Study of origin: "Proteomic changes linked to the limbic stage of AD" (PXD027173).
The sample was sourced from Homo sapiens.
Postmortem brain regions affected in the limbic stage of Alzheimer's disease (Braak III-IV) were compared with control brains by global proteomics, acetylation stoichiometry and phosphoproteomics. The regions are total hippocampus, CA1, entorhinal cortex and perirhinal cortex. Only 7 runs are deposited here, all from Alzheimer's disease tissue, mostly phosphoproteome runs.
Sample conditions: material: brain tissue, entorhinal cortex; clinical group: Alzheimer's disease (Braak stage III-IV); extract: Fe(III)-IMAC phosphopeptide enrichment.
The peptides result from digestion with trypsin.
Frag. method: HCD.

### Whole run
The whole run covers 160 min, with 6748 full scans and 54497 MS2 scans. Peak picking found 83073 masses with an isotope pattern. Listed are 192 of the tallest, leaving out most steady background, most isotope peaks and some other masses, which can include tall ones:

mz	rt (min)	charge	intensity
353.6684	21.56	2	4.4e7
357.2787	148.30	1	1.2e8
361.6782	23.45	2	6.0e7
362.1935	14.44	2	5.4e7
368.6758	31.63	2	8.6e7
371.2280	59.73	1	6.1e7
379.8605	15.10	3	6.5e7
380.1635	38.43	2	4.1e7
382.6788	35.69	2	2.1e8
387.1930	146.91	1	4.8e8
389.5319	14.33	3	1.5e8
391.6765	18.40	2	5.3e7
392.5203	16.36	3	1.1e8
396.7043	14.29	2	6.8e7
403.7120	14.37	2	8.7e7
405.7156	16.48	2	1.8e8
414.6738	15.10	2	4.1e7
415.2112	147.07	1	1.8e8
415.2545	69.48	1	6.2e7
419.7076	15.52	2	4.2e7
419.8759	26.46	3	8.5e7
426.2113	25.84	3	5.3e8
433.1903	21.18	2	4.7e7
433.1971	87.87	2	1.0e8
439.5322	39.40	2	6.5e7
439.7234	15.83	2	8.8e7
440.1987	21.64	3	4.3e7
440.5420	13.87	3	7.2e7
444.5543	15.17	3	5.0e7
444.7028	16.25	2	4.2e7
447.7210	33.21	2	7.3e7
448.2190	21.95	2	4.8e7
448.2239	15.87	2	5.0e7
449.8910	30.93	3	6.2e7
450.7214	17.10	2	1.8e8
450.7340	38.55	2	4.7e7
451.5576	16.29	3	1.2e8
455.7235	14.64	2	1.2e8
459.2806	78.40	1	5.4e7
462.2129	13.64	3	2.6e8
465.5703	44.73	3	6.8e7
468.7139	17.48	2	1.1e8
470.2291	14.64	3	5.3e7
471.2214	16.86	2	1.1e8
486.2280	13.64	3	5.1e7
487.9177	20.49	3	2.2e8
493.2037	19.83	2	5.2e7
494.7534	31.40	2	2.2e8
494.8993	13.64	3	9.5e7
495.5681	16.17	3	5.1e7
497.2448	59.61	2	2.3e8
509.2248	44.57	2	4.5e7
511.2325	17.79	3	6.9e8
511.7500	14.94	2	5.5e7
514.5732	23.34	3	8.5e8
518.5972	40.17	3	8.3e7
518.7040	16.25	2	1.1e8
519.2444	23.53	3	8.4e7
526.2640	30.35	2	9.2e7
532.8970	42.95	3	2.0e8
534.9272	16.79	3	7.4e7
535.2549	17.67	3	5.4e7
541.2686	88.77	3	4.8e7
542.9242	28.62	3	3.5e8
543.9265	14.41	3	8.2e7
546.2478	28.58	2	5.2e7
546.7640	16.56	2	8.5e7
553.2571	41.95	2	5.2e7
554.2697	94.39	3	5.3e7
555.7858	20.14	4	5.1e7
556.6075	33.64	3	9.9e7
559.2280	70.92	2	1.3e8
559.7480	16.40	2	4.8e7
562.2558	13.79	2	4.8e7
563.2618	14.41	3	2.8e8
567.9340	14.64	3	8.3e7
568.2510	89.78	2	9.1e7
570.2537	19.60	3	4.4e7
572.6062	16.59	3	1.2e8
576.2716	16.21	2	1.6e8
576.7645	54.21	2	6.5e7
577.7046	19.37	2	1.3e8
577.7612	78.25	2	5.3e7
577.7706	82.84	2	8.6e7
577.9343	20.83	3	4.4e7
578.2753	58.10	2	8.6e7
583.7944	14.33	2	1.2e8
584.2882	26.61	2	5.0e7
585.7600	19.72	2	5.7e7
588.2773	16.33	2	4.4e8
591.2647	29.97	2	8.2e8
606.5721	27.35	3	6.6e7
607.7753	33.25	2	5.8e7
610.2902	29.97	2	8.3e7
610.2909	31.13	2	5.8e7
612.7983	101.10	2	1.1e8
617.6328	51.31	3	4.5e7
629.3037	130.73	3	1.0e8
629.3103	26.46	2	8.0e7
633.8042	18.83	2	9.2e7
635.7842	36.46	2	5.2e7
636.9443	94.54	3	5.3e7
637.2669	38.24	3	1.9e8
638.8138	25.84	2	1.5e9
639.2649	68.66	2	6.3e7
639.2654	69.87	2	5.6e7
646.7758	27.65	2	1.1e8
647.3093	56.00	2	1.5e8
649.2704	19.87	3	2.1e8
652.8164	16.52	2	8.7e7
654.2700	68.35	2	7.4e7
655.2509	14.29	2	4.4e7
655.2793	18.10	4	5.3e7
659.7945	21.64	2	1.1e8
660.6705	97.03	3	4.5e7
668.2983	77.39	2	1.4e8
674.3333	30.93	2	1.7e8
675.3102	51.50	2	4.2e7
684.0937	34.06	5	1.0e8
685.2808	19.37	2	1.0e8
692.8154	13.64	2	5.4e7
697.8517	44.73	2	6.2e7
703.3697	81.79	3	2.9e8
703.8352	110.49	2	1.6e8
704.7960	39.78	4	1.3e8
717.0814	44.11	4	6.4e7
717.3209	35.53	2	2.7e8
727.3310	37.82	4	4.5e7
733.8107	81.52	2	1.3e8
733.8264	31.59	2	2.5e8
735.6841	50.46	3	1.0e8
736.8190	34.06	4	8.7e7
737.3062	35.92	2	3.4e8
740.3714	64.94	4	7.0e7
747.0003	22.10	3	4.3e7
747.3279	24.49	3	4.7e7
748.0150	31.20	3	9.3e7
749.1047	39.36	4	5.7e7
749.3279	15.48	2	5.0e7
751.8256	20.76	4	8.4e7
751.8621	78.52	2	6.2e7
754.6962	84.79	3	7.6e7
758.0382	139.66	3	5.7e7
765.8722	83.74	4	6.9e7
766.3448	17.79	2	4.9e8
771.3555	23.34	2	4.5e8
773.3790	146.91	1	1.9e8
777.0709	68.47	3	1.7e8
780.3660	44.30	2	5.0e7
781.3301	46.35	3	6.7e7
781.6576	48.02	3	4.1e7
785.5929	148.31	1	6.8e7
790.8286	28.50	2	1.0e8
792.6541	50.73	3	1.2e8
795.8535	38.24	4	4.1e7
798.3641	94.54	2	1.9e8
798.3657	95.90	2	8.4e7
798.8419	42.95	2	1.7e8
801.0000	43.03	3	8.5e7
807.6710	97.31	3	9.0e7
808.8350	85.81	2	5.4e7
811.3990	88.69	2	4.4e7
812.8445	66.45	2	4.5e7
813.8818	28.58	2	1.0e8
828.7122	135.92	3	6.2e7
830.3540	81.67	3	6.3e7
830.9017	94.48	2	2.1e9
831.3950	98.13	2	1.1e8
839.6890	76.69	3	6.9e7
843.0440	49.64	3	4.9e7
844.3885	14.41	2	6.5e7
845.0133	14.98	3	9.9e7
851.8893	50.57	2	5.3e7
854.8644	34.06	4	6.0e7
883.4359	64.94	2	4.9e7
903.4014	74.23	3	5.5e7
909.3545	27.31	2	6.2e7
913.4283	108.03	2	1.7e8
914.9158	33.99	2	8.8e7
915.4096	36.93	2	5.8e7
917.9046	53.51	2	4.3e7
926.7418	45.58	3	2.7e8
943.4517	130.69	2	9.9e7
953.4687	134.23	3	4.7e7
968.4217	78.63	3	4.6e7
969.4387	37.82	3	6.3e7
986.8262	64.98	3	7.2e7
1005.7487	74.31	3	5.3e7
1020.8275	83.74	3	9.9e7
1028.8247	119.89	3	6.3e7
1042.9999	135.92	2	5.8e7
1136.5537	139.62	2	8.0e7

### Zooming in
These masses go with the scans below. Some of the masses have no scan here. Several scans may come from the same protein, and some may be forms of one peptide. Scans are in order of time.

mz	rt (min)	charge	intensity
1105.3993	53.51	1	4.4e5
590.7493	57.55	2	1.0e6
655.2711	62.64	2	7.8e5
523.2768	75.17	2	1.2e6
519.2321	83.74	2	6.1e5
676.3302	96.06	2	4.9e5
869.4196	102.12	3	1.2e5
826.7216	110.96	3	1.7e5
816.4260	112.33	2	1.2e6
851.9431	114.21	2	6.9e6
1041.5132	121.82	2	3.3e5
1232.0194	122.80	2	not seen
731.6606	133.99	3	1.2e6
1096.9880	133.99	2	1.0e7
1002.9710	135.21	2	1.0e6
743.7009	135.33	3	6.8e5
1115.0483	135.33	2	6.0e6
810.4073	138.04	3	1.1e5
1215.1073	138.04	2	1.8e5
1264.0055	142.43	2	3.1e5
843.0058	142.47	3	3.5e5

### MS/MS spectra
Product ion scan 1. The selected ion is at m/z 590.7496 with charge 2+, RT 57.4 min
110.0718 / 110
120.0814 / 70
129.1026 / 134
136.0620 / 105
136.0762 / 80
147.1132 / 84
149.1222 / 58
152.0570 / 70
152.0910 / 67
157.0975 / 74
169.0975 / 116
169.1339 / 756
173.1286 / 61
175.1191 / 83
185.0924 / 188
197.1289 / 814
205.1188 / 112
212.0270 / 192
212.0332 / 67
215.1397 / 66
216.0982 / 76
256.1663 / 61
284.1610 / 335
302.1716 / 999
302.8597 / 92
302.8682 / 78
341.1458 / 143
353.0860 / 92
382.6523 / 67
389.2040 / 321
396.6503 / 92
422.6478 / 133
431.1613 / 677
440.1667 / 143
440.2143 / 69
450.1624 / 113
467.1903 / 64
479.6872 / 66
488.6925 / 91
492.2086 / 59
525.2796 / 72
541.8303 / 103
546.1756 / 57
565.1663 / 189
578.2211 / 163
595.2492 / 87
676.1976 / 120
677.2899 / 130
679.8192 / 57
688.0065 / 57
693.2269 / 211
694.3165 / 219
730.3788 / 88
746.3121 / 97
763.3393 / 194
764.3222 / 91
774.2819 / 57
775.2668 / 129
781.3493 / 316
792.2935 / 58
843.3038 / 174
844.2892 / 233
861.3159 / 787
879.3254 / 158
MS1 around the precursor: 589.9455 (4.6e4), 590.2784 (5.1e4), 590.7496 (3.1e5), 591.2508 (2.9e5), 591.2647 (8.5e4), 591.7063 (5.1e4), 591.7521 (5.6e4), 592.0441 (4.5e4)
Fragment matches:
- 205.12: y2 +VS
- 302.17: y3 +P
- 389.20: y4 +S
- 353.09: b3 +QGS(ph)
- 565.17: b5 +PD
- 693.23: b6 +Q
- 792.29: b7 +V
- 879.33: b8 +S
- 284.16: y3-H2O
- 467.19: b5-H3PO4
- 595.25: b6-H3PO4
- 676.20: b6-NH3
- 694.32: b7-H3PO4
- 774.28: b7-H2O
- 775.27: b7-NH3
- 781.35: b8-H3PO4
- 861.32: b8-H2O
- 341.15: PDQ internal
- 440.21: PDQV internal
Best match: QGS(ph)PDQVSPVS
Reliability: secure

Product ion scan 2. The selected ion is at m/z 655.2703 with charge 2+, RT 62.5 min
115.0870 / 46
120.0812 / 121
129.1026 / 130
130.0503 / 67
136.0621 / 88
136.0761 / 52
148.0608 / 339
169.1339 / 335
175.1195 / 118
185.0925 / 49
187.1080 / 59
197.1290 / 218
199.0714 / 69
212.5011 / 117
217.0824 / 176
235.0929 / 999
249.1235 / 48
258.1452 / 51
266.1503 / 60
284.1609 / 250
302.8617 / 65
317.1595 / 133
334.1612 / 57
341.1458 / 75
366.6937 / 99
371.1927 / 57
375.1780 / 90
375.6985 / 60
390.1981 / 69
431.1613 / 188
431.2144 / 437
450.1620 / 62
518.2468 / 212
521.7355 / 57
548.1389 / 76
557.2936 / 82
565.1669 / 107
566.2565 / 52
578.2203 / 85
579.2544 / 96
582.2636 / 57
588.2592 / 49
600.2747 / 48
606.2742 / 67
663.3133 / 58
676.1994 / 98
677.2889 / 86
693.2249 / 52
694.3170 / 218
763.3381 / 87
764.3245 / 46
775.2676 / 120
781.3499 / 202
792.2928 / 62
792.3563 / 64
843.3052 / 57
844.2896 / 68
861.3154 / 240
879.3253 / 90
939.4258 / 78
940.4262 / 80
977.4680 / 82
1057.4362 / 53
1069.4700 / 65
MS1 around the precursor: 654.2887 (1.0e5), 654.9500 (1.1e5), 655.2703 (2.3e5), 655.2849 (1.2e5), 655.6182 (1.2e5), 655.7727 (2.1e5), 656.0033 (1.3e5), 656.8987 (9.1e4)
Against scan 1, this peptide measures about 129.04 Da heavier. Recurring here: that scan's b5, b6, b7 and b8. Shifted by that mass: scan 1's y2 to 334.16 (y3 here), y3 to 431.21 (y4 here), y4 to 518.25 (y5 here).
Fragment matches:
- 148.06: y1 +E
- 235.09: y2 +S
- 334.16: y3 +V
- 431.21: y4 +P
- 518.25: y5 +S
- 565.17: b5
- 693.22: b6 +Q
- 792.29: b7 +V
- 879.33: b8 +S
- 130.05: y1-H2O
- 217.08: y2-H2O
- 940.43: y9-NH3
- 548.14: b5-NH3
- 676.20: b6-NH3
- 694.32: b7-H3PO4
- 775.27: b7-NH3
- 781.35: b8-H3PO4
- 861.32: b8-H2O
- 977.47: b10-H3PO4
- 1057.44: b10-H2O
- 169.13: PV-CO internal
- 185.09: SP internal
- 187.11: VS internal
- 197.13: PV internal
- 266.15: VSP-H2O internal
- 284.16: VSP internal
- 341.15: PDQ internal
- 371.19: SPVS internal
Best match: QGS(ph)PDQVSPVSE
Reliability: secure

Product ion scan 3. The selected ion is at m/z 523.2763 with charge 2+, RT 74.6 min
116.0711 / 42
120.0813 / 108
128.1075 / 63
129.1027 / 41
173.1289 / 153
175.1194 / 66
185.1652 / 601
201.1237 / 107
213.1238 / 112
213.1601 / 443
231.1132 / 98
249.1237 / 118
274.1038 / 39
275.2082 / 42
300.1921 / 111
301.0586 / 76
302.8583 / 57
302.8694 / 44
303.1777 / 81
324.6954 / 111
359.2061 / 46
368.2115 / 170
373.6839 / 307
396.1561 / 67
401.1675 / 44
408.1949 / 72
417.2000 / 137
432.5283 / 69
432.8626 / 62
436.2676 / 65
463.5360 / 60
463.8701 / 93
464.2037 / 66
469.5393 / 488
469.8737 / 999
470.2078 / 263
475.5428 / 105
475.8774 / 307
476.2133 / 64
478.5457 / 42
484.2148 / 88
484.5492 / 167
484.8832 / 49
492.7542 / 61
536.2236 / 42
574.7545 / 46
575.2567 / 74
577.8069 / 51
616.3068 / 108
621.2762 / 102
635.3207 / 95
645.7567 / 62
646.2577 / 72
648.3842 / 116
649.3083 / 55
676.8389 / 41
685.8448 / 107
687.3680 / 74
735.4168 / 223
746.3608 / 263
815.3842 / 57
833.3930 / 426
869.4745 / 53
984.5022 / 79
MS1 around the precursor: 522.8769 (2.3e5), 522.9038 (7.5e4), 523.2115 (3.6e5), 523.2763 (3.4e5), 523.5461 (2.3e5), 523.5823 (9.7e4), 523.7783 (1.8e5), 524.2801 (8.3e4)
Fragment matches:
- 116.07: y1 +P
- 213.12: y2 +P
- 536.22: y4 +RS(ph)
- 649.31: y5 +L
- 746.36: y6 +P
- 373.68: y6^2
- 833.39: y7 +S
- 417.20: y7^2
- 213.16: b2 +VL
- 300.19: b3 +S
- 648.38: y6-H3PO4
- 324.70: y6-H3PO4^2
- 735.42: y7-H3PO4
- 815.38: y7-H2O
- 368.21: y7-H3PO4^2
- 408.19: y7-H2O^2
- 185.17: a2
Best match: VLSPLRS(ph)PP
Reliability: secure

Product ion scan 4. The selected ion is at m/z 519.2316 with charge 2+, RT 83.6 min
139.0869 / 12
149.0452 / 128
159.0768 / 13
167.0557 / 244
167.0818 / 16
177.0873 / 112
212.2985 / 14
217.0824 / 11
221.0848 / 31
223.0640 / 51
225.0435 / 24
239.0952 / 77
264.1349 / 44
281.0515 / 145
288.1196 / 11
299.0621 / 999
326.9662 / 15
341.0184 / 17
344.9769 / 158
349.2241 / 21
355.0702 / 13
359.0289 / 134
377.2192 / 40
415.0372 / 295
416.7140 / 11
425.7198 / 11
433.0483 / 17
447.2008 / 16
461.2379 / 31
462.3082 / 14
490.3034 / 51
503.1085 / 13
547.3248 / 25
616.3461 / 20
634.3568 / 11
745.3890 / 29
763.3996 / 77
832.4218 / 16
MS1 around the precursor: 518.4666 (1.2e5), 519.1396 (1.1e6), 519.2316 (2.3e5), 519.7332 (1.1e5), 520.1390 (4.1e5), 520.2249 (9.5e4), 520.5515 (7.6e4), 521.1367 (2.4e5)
Fragment matches:
- 177.09: y2 +SA
- 159.08: y2-H2O
- 288.12: y3-H2O
- 167.08: b2-H3PO4
- 264.13: b3-H3PO4
- 377.22: b4-H3PO4
- 490.30: b5-H3PO4
- 547.32: b6-H3PO4
- 634.36: b7-H3PO4
- 763.40: b8-H3PO4
Best match: S(ph)PPLIGSESA
Reliability: probable

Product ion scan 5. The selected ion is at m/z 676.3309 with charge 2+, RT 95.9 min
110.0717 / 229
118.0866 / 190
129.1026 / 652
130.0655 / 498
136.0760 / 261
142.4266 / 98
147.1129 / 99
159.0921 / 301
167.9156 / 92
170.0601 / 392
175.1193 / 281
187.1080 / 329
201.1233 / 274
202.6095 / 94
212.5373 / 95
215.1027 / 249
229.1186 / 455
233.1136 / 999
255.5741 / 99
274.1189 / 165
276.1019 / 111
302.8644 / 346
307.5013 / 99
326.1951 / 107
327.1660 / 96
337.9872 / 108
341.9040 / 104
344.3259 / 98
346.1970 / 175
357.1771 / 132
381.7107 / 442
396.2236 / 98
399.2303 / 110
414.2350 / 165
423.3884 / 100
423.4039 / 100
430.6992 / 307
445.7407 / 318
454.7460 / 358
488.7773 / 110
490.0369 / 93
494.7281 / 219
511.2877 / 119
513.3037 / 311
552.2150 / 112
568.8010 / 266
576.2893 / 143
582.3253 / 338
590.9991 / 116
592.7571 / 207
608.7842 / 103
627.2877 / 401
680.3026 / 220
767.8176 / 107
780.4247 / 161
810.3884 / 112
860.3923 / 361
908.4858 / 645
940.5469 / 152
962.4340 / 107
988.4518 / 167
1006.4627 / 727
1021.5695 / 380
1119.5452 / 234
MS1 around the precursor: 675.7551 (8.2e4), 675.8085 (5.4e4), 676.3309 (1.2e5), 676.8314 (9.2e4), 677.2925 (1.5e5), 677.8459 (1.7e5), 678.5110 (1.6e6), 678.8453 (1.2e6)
Fragment matches:
- 118.09: y1 +V
- 233.11: y2 +D
- 346.20: y3 +I
- 414.24: b4
- 513.30: b5 +V
- 680.30: b6 +S(ph)
- 1006.46: b9 +PTQ
- 1119.55: b10 +I
- 215.10: y2-H2O
- 396.22: b4-H2O
- 582.33: b6-H3PO4
- 780.42: b8-H3PO4
- 860.39: b8-H2O
- 430.70: b8-H2O^2
- 908.49: b9-H3PO4
- 988.45: b9-H2O
- 454.75: b9-H3PO4^2
- 494.73: b9-H2O^2
- 1021.57: b10-H3PO4
- 511.29: b10-H3PO4^2
- 568.80: b11-H3PO4^2
- 608.78: b11-H2O^2
- 201.12: ID-CO internal
- 229.12: ID internal
- 327.17: PTQ internal
- 357.18: QID internal
Best match: KLGDVS(ph)PTQIDV
Reliability: secure

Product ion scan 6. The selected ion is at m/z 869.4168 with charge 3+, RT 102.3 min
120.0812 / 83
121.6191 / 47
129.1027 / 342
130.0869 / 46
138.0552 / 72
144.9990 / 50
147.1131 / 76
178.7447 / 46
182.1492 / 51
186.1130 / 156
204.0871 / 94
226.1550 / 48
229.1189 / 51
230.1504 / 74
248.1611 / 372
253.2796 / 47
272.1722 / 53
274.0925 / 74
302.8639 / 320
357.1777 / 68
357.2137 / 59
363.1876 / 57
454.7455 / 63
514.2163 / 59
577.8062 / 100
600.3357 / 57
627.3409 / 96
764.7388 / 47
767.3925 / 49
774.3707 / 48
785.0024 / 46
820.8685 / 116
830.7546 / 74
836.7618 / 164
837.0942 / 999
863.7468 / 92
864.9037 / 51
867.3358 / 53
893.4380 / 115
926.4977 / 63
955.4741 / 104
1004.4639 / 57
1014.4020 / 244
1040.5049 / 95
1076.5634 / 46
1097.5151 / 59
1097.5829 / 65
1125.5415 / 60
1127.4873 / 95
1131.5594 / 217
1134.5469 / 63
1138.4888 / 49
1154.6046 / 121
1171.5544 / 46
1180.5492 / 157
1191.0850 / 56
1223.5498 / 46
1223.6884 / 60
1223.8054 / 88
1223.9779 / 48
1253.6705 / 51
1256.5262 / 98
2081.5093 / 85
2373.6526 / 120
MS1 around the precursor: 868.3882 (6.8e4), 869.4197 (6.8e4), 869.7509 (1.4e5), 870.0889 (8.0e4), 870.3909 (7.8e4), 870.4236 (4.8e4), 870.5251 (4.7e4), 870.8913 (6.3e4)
Fragment matches:
- 147.11: y1 +K
- 248.16: y2 +T
- 363.19: y3 +D
- 767.39: y6 +FKE
- 1138.49: y9 +FGS(ph)
- 600.34: b6
- 926.50: b9 +PTQ
- 1154.60: b11 +ID
- 577.81: b11^2
- 1253.67: b12 +V
- 627.34: b12^2
- 129.10: y1-H2O
- 130.09: y1-NH3
- 230.15: y2-H2O
- 893.44: y8-H3PO4
- 1040.50: y9-H3PO4
- 454.75: b9-H2O^2
- 836.76: parent-H3PO4^3
- 863.75: parent-NH3^3
- 357.18: QID internal
- 120.08: imm(F)
Best match: KLGDVSPTQIDVSQFGS(ph)FKEDTK
Reliability: probable

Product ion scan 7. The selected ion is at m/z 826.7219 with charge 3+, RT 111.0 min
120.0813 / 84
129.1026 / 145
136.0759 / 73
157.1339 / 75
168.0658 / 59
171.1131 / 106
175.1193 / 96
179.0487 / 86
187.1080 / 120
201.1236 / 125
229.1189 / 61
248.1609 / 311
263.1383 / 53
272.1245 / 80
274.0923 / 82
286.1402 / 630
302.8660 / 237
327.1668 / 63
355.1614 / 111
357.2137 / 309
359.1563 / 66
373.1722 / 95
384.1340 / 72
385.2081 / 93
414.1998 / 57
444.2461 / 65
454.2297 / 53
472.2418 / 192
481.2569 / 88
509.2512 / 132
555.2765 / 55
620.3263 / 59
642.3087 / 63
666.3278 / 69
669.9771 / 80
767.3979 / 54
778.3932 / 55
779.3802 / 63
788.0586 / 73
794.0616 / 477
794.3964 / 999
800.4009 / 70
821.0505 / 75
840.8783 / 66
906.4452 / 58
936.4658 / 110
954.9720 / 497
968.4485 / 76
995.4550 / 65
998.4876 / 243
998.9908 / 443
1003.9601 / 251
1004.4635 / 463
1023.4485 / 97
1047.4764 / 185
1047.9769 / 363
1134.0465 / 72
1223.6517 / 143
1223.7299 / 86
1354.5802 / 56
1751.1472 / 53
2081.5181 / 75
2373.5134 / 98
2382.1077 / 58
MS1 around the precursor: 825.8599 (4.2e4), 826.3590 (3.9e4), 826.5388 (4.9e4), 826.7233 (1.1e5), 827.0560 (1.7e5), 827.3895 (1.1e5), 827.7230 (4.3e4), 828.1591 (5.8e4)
Against scan 6, the neutral mass is about 128.08 Da lighter. The peaks in common include scan 6's y2 and y6. Shifted by that mass: scan 6's b6 to 472.24 (b5 here).
Fragment matches:
- 248.16: y2 +TK
- 620.33: y5 +KED
- 767.40: y6 +F
- 840.88: y14^2
- 1003.96: y17^2 +PTQ
- 1047.48: y18^2 +S
- 171.11: b2 +LG
- 286.14: b3 +D
- 385.21: b4 +V
- 472.24: b5 +S
- 129.10: y1-H2O
- 906.45: y16-H3PO4^2
- 954.97: y17-H3PO4^2
- 995.46: y17-NH3^2
- 998.49: y18-H3PO4^2
- 1134.05: y21-H3PO4^2
- 454.23: b5-H2O
- 357.21: a4
- 444.25: a5
- 794.06: parent-H3PO4^3
- 821.05: parent-NH3^3
- 272.12: GDV internal
- 327.17: PTQ internal
- 355.16: KED-H2O internal
- 359.16: GDVS internal
- 373.17: KED internal
- 414.20: SPTQ internal
- 555.28: PTQID internal
- 120.08: imm(F)
- 794.40: parent-H3PO4^3 isotope
- 998.99: y18-H3PO4^2 isotope
- 1004.46: y17^2 isotope
- 1047.98: y18^2 isotope
Best match: LGDVSPTQIDVSQFGS(ph)FKEDTK
Reliability: uncertain
Lower-ranked matches: LGDVSPTQIDVS(ph)QFGSFKEDTK [outside chance]
Localization is not certain.

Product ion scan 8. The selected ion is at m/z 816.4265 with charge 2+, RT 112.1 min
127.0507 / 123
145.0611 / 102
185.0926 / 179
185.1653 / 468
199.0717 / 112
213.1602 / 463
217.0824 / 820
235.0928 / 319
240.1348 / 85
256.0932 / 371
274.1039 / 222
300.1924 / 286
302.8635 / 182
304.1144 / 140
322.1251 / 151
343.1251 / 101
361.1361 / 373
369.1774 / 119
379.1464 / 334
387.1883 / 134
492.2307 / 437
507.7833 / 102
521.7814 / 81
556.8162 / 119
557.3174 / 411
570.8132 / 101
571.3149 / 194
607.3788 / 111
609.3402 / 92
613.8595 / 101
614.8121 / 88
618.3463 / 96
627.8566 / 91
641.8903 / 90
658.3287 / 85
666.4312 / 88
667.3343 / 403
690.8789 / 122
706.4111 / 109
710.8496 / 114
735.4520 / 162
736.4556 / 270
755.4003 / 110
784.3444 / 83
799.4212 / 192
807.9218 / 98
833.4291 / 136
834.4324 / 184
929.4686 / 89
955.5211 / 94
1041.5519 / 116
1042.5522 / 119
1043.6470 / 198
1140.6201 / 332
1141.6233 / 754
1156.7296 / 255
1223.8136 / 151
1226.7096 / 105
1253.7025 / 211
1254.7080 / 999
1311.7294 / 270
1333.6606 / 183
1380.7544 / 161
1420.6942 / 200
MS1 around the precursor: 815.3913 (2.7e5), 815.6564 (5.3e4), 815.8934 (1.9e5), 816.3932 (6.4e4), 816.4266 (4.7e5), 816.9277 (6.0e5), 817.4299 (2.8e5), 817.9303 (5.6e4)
Against scan 3, the neutral mass is about 586.30 Da heavier. The peaks in common include that scan's b2 and b3. Shifted by that mass: that scan's y2 to 799.42 (y8 here).
Fragment matches:
- 235.09: y2 +ES
- 322.13: y3 +S
- 379.15: y4 +G
- 492.23: y5 +I
- 799.42: y8 +PPL
- 213.16: b2 +VL
- 300.19: b3 +S
- 666.43: b6 +PLR
- 833.43: b7 +S(ph)
- 1140.62: b10 +PPL
- 570.81: b10^2
- 1253.70: b11 +I
- 217.08: y2-H2O
- 304.11: y3-H2O
- 361.14: y4-H2O
- 735.45: b7-H3PO4
- 618.35: b11-H2O^2
- 185.17: a2
- 127.05: GS-H2O internal
- 145.06: GS internal
- 185.09: SP internal
- 256.09: GSE-H2O internal
- 274.10: GSE internal
- 387.19: IGSE internal
Best match: VLSPLRS(ph)PPLIGSES
Reliability: favoured
Lower-ranked matches: VLS(ph)PLRSPPLIGSES [outside chance]
Localization is not certain.

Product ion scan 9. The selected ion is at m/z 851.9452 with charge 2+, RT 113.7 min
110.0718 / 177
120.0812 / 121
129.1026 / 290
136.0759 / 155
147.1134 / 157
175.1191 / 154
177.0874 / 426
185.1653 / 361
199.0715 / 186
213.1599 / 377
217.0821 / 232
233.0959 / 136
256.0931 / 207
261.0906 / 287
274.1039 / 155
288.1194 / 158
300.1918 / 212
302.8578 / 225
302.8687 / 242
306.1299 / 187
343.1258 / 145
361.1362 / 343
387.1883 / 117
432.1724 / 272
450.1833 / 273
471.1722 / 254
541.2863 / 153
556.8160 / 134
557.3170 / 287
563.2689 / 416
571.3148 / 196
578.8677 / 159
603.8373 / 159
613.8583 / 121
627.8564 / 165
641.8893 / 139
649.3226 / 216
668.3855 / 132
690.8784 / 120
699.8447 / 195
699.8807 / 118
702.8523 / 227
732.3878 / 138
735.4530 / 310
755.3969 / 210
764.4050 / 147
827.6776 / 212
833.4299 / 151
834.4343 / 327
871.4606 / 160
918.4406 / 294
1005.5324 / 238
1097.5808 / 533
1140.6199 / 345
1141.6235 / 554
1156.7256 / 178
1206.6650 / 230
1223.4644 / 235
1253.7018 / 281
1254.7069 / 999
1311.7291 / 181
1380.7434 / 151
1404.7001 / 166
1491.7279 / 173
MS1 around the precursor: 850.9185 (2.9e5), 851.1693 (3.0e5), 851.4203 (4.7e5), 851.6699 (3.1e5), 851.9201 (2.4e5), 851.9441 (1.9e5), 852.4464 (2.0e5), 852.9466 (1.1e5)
Fragment matches:
- 177.09: y2 +SA
- 306.13: y3 +E
- 450.18: y5 +GS
- 563.27: y6 +I
- 213.16: b2 +VL
- 300.19: b3 +S
- 833.43: b7
- 1140.62: b10 +PPL
- 1253.70: b11 +I
- 288.12: y3-H2O
- 432.17: y5-H2O
- 755.40: y8-H2O
- 735.45: b7-H3PO4
- 185.17: a2
- 256.09: GSE-H2O internal
- 274.10: GSE internal
- 361.14: GSES internal
- 387.19: IGSE internal
Best match: VLSPLRS(ph)PPLIGSESA
Reliability: favoured
Lower-ranked matches: VLS(ph)PLRSPPLIGSESA [outside chance]
Localization is not certain.

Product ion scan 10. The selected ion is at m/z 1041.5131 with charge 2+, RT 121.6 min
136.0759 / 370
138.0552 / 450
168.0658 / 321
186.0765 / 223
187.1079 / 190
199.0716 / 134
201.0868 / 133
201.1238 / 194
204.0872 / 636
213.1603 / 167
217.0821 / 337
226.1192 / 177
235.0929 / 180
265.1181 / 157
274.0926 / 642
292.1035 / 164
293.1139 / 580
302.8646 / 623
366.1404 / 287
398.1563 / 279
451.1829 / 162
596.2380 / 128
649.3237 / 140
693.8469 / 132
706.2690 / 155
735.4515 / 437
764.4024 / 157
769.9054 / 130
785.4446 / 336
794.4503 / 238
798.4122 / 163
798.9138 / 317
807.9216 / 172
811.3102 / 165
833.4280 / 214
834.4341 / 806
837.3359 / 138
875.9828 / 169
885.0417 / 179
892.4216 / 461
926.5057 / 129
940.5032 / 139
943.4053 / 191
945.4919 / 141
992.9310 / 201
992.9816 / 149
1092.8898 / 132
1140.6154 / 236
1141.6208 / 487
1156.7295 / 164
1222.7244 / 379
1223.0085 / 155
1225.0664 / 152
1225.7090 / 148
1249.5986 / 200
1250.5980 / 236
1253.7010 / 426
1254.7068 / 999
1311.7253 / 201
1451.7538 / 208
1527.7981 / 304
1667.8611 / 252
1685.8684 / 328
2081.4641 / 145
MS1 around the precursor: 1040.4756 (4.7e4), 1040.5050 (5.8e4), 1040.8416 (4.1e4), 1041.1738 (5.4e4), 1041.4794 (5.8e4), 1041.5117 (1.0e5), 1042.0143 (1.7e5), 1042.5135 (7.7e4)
Fragment matches:
- 235.09: y2 +ES
- 398.16: y3 +Y
- 1249.60: y12
- 213.16: b2 +VL
- 833.43: b7
- 1140.62: b10 +PPL
- 1253.70: b11 +I
- 217.08: y2-H2O
- 451.18: y4-H2O
- 811.31: y8-H2O
- 735.45: b7-H3PO4
- 798.41: b15-H2O^2
- 798.91: b15-NH3^2
- 1225.71: a11
- 136.08: imm(Y)
- 1250.60: y12 isotope
Best match: VLS(ph)PLRSPPLIGSESAYES
Reliability: favoured
Lower-ranked matches: VLSPLRS(ph)PPLIGSESAYES [outside chance]
Localization is not certain.

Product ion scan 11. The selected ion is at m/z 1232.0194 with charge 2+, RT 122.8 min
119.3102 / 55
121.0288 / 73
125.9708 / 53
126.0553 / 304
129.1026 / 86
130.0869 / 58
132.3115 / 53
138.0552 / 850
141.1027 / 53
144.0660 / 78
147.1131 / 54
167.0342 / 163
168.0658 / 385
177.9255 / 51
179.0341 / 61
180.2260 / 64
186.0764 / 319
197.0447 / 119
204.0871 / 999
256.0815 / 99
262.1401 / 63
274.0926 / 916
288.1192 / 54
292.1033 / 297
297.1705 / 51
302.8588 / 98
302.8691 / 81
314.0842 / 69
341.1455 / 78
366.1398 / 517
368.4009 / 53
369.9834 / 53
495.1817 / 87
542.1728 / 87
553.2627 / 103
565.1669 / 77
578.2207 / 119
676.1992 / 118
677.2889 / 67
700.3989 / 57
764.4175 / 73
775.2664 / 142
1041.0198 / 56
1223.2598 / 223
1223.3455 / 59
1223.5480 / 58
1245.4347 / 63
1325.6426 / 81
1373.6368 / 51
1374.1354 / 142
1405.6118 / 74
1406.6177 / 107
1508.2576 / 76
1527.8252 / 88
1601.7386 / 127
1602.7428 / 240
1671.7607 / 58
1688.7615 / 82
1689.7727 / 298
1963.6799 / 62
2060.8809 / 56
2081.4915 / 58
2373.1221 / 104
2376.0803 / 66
Fragment matches:
- 147.11: y1 +K
- 262.14: y2 +D
- 553.26: y4 +YQ
- 1405.61: y12
- 1601.74: y14 +PV
- 1688.76: y15 +S
- 676.20: b6
- 775.27: b7 +V
- 129.10: y1-H2O
- 130.09: y1-NH3
- 578.22: b6-H3PO4
- 677.29: b7-H3PO4
- 1406.62: y12 isotope
- 1602.74: y14 isotope
Best match: (pyro)-QGS(ph)PDQVSPVSEM(ox)TSTSLYQDK
Reliability: probable

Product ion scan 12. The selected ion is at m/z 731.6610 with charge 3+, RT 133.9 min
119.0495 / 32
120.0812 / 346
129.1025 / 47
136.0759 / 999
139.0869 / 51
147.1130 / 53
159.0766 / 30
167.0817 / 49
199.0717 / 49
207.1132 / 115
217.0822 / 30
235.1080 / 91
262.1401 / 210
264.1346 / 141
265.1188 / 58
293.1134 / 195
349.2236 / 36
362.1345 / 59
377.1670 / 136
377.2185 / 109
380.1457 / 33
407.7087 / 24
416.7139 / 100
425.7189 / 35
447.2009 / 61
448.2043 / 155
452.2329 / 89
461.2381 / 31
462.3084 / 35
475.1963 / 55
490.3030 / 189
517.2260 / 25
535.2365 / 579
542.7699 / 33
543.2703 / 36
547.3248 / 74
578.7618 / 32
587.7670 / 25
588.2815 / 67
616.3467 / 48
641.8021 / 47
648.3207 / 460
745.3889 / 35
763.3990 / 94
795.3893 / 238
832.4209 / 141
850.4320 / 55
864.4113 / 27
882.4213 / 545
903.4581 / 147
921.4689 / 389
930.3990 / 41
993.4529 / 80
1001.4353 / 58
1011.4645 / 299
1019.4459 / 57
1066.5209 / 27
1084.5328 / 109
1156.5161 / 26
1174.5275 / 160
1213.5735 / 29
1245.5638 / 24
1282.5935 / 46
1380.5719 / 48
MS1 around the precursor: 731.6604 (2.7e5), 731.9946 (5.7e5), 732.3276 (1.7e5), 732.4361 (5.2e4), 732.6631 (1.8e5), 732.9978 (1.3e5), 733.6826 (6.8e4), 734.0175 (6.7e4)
Fragment matches:
- 147.11: y1 +K
- 262.14: y2 +D
- 377.17: y3 +D
- 448.20: y4 +A
- 535.24: y5 +S
- 648.32: y6 +L
- 795.39: y7 +F
- 882.42: y8 +S
- 1011.46: y9 +E
- 1174.53: y10 +Y
- 587.77: y10^2
- 1245.56: y11 +A
- 475.20: b4
- 588.28: b5 +I
- 1019.45: b10
- 129.10: y1-H2O
- 517.23: y5-H2O
- 864.41: y8-H2O
- 993.45: y9-H2O
- 1156.52: y10-H2O
- 578.76: y10-H2O^2
- 167.08: b2-H3PO4
- 264.13: b3-H3PO4
- 377.22: b4-H3PO4
- 490.30: b5-H3PO4
- 547.32: b6-H3PO4
- 763.40: b8-H3PO4
- 850.43: b9-H3PO4
- 930.40: b9-H2O
- 921.47: b10-H3PO4
- 1001.44: b10-H2O
- 1084.53: b11-H3PO4
- 1213.57: b12-H3PO4
- 1380.57: b13-H2O
- 447.20: a4
- 159.08: SA internal
- 199.07: SE-H2O internal
- 207.11: AY-CO internal
- 217.08: SE internal
- 235.11: AY internal
- 265.12: YE-CO internal
- 293.11: YE internal
- 362.13: YES-H2O internal
- 380.15: YES internal
- 120.08: imm(F)
- 136.08: imm(Y)
Best match: S(ph)PPLIGSESAYESFLSADDK
Reliability: secure

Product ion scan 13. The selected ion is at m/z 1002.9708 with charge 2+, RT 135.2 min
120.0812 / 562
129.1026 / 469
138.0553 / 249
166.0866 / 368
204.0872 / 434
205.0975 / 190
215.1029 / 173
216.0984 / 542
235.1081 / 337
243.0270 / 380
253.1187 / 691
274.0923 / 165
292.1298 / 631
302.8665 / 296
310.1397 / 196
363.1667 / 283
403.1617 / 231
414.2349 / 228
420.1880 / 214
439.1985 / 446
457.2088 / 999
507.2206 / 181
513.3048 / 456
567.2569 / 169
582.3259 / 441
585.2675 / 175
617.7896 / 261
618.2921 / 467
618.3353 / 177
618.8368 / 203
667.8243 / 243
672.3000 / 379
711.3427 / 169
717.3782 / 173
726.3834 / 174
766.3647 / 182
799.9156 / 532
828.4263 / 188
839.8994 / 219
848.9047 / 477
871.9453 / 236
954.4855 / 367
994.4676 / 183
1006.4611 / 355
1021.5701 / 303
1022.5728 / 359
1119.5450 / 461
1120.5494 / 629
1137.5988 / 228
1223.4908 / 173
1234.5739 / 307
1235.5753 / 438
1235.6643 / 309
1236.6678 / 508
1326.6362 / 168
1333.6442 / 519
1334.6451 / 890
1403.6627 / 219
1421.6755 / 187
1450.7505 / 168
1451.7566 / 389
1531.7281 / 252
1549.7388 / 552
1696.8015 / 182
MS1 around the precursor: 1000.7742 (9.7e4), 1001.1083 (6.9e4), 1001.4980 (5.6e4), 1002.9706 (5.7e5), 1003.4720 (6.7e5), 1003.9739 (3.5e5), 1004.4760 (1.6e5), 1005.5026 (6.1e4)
Compared with scan 5, the neutral mass is about 653.28 Da heavier. Recurring here: that scan's b4, b5, b9 and b10.
Fragment matches:
- 166.09: y1 +F
- 253.12: y2 +S
- 310.14: y3 +G
- 457.21: y4 +F
- 585.27: y5 +Q
- 672.30: y6 +S
- 414.23: b4
- 513.30: b5 +V
- 1006.46: b9
- 1119.55: b10 +I
- 1234.57: b11 +D
- 617.79: b11^2
- 1333.64: b12 +V
- 235.11: y2-H2O
- 292.13: y3-H2O
- 439.20: y4-H2O
- 567.26: y5-H2O
- 582.33: b6-H3PO4
- 1021.57: b10-H3PO4
- 1235.66: b12-H3PO4
- 618.34: b12-H3PO4^2
- 1450.75: b14-H3PO4
- 205.10: FG internal
- 215.10: DV internal
- 216.10: SQ internal
- 363.17: SQF internal
- 420.19: SQFG internal
- 120.08: imm(F)
- 618.84: b12-H3PO4^2 isotope
- 1022.57: b10-H3PO4 isotope
- 1120.55: b10 isotope
- 1235.58: b11 isotope
Best match: KLGDVS(ph)PTQIDVSQFGSF
Reliability: secure

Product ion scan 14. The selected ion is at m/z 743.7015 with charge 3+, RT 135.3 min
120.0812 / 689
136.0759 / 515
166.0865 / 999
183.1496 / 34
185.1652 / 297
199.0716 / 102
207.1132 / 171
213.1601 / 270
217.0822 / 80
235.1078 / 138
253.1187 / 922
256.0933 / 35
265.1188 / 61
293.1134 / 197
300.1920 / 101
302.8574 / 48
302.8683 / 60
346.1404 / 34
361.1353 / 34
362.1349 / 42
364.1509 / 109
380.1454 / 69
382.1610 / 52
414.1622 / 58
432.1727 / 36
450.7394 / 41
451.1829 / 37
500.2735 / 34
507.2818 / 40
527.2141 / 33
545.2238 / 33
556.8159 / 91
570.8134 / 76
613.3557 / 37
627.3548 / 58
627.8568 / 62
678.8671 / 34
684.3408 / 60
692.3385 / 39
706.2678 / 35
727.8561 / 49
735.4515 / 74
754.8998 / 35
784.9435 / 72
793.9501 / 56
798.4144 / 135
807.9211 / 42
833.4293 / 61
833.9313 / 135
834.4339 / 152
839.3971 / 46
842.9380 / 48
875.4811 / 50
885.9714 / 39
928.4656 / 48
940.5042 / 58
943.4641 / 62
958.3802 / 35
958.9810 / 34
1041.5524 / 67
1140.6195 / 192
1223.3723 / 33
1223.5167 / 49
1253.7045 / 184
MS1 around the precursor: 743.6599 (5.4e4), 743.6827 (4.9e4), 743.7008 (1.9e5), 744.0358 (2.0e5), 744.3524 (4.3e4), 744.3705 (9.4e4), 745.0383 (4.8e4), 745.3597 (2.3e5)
Fragment matches:
- 166.09: y1 +F
- 253.12: y2 +S
- 382.16: y3 +E
- 545.22: y4 +Y
- 213.16: b2 +VL
- 300.19: b3 +S
- 833.43: b7
- 1140.62: b10 +PPL
- 570.81: b10^2
- 1253.70: b11 +I
- 627.35: b11^2
- 842.94: b16^2
- 235.11: y2-H2O
- 364.15: y3-H2O
- 527.21: y4-H2O
- 958.38: y9-H2O
- 735.45: b7-H3PO4
- 754.90: b14-H2O^2
- 798.41: b15-H2O^2
- 793.95: b16-H3PO4^2
- 833.93: b16-H2O^2
- 875.48: b17-H3PO4^2
- 185.17: a2
- 199.07: SE-H2O internal
- 217.08: SE internal
- 265.12: YE-CO internal
- 293.11: YE internal
- 361.14: GSES internal
- 362.13: YES-H2O internal
- 380.15: YES internal
- 451.18: ESAY internal
- 120.08: imm(F)
- 136.08: imm(Y)
- 627.86: b11^2 isotope
- 834.43: b16-H2O^2 isotope
Best match: VLSPLRS(ph)PPLIGSESAYESF
Reliability: probable

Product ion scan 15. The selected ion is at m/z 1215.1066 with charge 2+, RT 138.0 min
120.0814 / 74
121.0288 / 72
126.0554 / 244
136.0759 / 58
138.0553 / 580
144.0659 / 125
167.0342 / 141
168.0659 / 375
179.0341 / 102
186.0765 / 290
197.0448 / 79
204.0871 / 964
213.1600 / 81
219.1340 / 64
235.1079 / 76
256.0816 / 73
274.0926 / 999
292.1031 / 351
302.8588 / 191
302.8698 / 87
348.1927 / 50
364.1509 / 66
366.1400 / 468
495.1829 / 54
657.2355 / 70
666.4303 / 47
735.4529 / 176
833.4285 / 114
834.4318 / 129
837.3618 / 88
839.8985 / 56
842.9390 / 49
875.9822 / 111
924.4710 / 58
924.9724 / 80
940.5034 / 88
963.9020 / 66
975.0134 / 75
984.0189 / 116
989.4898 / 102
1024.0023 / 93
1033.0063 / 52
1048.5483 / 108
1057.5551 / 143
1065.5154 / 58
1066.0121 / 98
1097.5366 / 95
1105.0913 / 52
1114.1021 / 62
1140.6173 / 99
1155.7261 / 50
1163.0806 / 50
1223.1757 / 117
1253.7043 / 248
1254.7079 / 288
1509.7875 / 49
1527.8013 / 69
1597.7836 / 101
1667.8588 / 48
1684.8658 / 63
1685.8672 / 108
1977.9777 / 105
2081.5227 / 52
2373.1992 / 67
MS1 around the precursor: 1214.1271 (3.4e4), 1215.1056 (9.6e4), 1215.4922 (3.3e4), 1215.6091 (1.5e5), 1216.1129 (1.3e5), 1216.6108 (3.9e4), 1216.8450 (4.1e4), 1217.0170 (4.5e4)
Compared with scan 14, this peptide measures about 200.12 Da heavier. Recurring here: scan 14's b2, b7, b10, b11 and b16^2.
Fragment matches:
- 219.13: y2 +LS
- 1065.52: y19^2
- 213.16: b2 +VL
- 666.43: b6
- 833.43: b7 +S(ph)
- 1140.62: b10 +PPL
- 1253.70: b11 +I
- 1684.87: b16
- 842.94: b16^2
- 924.47: b17^2 +Y
- 348.19: y3-H2O
- 735.45: b7-H3PO4
- 1155.73: b11-H3PO4
- 834.43: b16-NH3^2
- 1024.00: b19-NH3^2
- 1097.54: b20-NH3^2
- 120.08: imm(F)
- 136.08: imm(Y)
- 924.97: b17^2 isotope
- 1066.01: y19^2 isotope
- 1254.71: b11 isotope
- 1685.87: b16 isotope
Best match: VLSPLRS(ph)PPLIGSESAYESFLS
Reliability: probable

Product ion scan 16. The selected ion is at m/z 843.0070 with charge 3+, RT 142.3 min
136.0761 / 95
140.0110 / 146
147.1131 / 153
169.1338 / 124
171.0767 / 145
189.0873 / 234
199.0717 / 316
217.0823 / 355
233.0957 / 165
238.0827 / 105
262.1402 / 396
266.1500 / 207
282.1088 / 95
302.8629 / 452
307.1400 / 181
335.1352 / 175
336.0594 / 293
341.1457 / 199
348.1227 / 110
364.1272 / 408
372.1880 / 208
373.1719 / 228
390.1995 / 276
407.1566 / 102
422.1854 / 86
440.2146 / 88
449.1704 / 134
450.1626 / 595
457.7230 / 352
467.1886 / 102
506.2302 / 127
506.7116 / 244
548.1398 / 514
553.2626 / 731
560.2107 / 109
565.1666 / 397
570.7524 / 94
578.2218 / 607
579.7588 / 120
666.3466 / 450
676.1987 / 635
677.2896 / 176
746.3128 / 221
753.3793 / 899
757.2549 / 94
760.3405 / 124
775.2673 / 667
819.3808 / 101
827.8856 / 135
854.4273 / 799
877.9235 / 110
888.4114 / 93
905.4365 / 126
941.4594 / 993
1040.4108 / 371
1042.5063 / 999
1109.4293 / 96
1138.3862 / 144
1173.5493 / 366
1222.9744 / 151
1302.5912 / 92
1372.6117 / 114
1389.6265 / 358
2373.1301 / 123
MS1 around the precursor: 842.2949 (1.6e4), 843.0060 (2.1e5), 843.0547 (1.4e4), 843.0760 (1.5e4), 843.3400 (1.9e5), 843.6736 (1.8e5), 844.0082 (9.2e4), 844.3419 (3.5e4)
Against scan 11, this peptide measures about 63.97 Da heavier. Shared peaks include scan 11's b6, b7, y1, y2 and y4.
Fragment matches:
- 147.11: y1 +K
- 262.14: y2 +D
- 390.20: y3 +Q
- 553.26: y4 +Y
- 666.35: y5 +L
- 753.38: y6 +S
- 854.43: y7 +T
- 941.46: y8 +S
- 1042.51: y9 +T
- 1173.55: y10 +M
- 1302.59: y11 +E
- 1389.63: y12 +S
- 336.06: b3 +(pyro)-QGS(ph)
- 548.14: b5 +PD
- 676.20: b6 +Q
- 775.27: b7 +V
- 1138.39: b10 +S(ph)PV
- 372.19: y3-H2O
- 373.17: y3-NH3
- 827.89: y15-H3PO4^2
- 238.08: b3-H3PO4
- 335.14: b4-H3PO4
- 450.16: b5-H3PO4
- 578.22: b6-H3PO4
- 677.29: b7-H3PO4
- 757.25: b7-H2O
- 1040.41: b10-H3PO4
- 171.08: TS-H2O internal
- 189.09: TS internal
- 199.07: SE-H2O internal
- 217.08: SE internal
- 233.10: MT internal
- 341.15: PDQ internal
- 348.12: SEM internal
- 364.13: VS(ph)P internal
- 407.16: YQD internal
- 440.21: PDQV internal
- 449.17: SEMT internal
- 136.08: imm(Y)
Best match: (pyro)-QGS(ph)PDQVS(ph)PVSEMTSTSLYQDK
Reliability: secure

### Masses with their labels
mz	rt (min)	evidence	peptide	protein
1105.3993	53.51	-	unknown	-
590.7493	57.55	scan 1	QGS(ph)PDQVSPVS	MAP1B
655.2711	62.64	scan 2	QGS(ph)PDQVSPVSE	MAP1B
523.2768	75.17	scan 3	VLSPLRS(ph)PP	MAP1B
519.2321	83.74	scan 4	S(ph)PPLIGSESA	MAP1B
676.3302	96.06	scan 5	KLGDVS(ph)PTQIDV	MAP1B
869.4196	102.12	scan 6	KLGDVSPTQIDVSQFGS(ph)FKEDTK	MAP1B
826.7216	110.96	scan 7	LGDVSPTQIDVSQFGS(ph)FKEDTK (site uncertain)	MAP1B
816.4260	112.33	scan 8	VLSPLRS(ph)PPLIGSES (site uncertain)	MAP1B
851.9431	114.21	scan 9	VLSPLRS(ph)PPLIGSESA (site uncertain)	MAP1B
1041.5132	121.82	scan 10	VLS(ph)PLRSPPLIGSESAYES (site uncertain)	MAP1B
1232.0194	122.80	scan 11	(pyro)-QGS(ph)PDQVSPVSEM(ox)TSTSLYQDK	MAP1B
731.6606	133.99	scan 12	S(ph)PPLIGSESAYESFLSADDK	MAP1B
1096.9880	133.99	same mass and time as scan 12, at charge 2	S(ph)PPLIGSESAYESFLSADDK	MAP1B
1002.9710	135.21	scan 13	KLGDVS(ph)PTQIDVSQFGSF	MAP1B
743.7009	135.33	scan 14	VLSPLRS(ph)PPLIGSESAYESF	MAP1B
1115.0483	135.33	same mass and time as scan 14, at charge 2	VLSPLRS(ph)PPLIGSESAYESF	MAP1B
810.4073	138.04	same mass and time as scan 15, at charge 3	VLSPLRS(ph)PPLIGSESAYESFLS	MAP1B
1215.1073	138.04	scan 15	VLSPLRS(ph)PPLIGSESAYESFLS	MAP1B
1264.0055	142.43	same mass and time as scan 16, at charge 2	(pyro)-QGS(ph)PDQVS(ph)PVSEMTSTSLYQDK	MAP1B
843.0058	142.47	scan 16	(pyro)-QGS(ph)PDQVS(ph)PVSEMTSTSLYQDK	MAP1B

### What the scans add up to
- Scans 1, 2, 3, 4, 5, 6, 7, 8, 9, 10, 11, 12, 13, 14, 15 and 16: 15 peptides of Microtubule-associated protein 1B (MAP1B, P46821). These scans cover residues 1394-1419, 1436-1457 and 1496-1518 of its 2468 residues.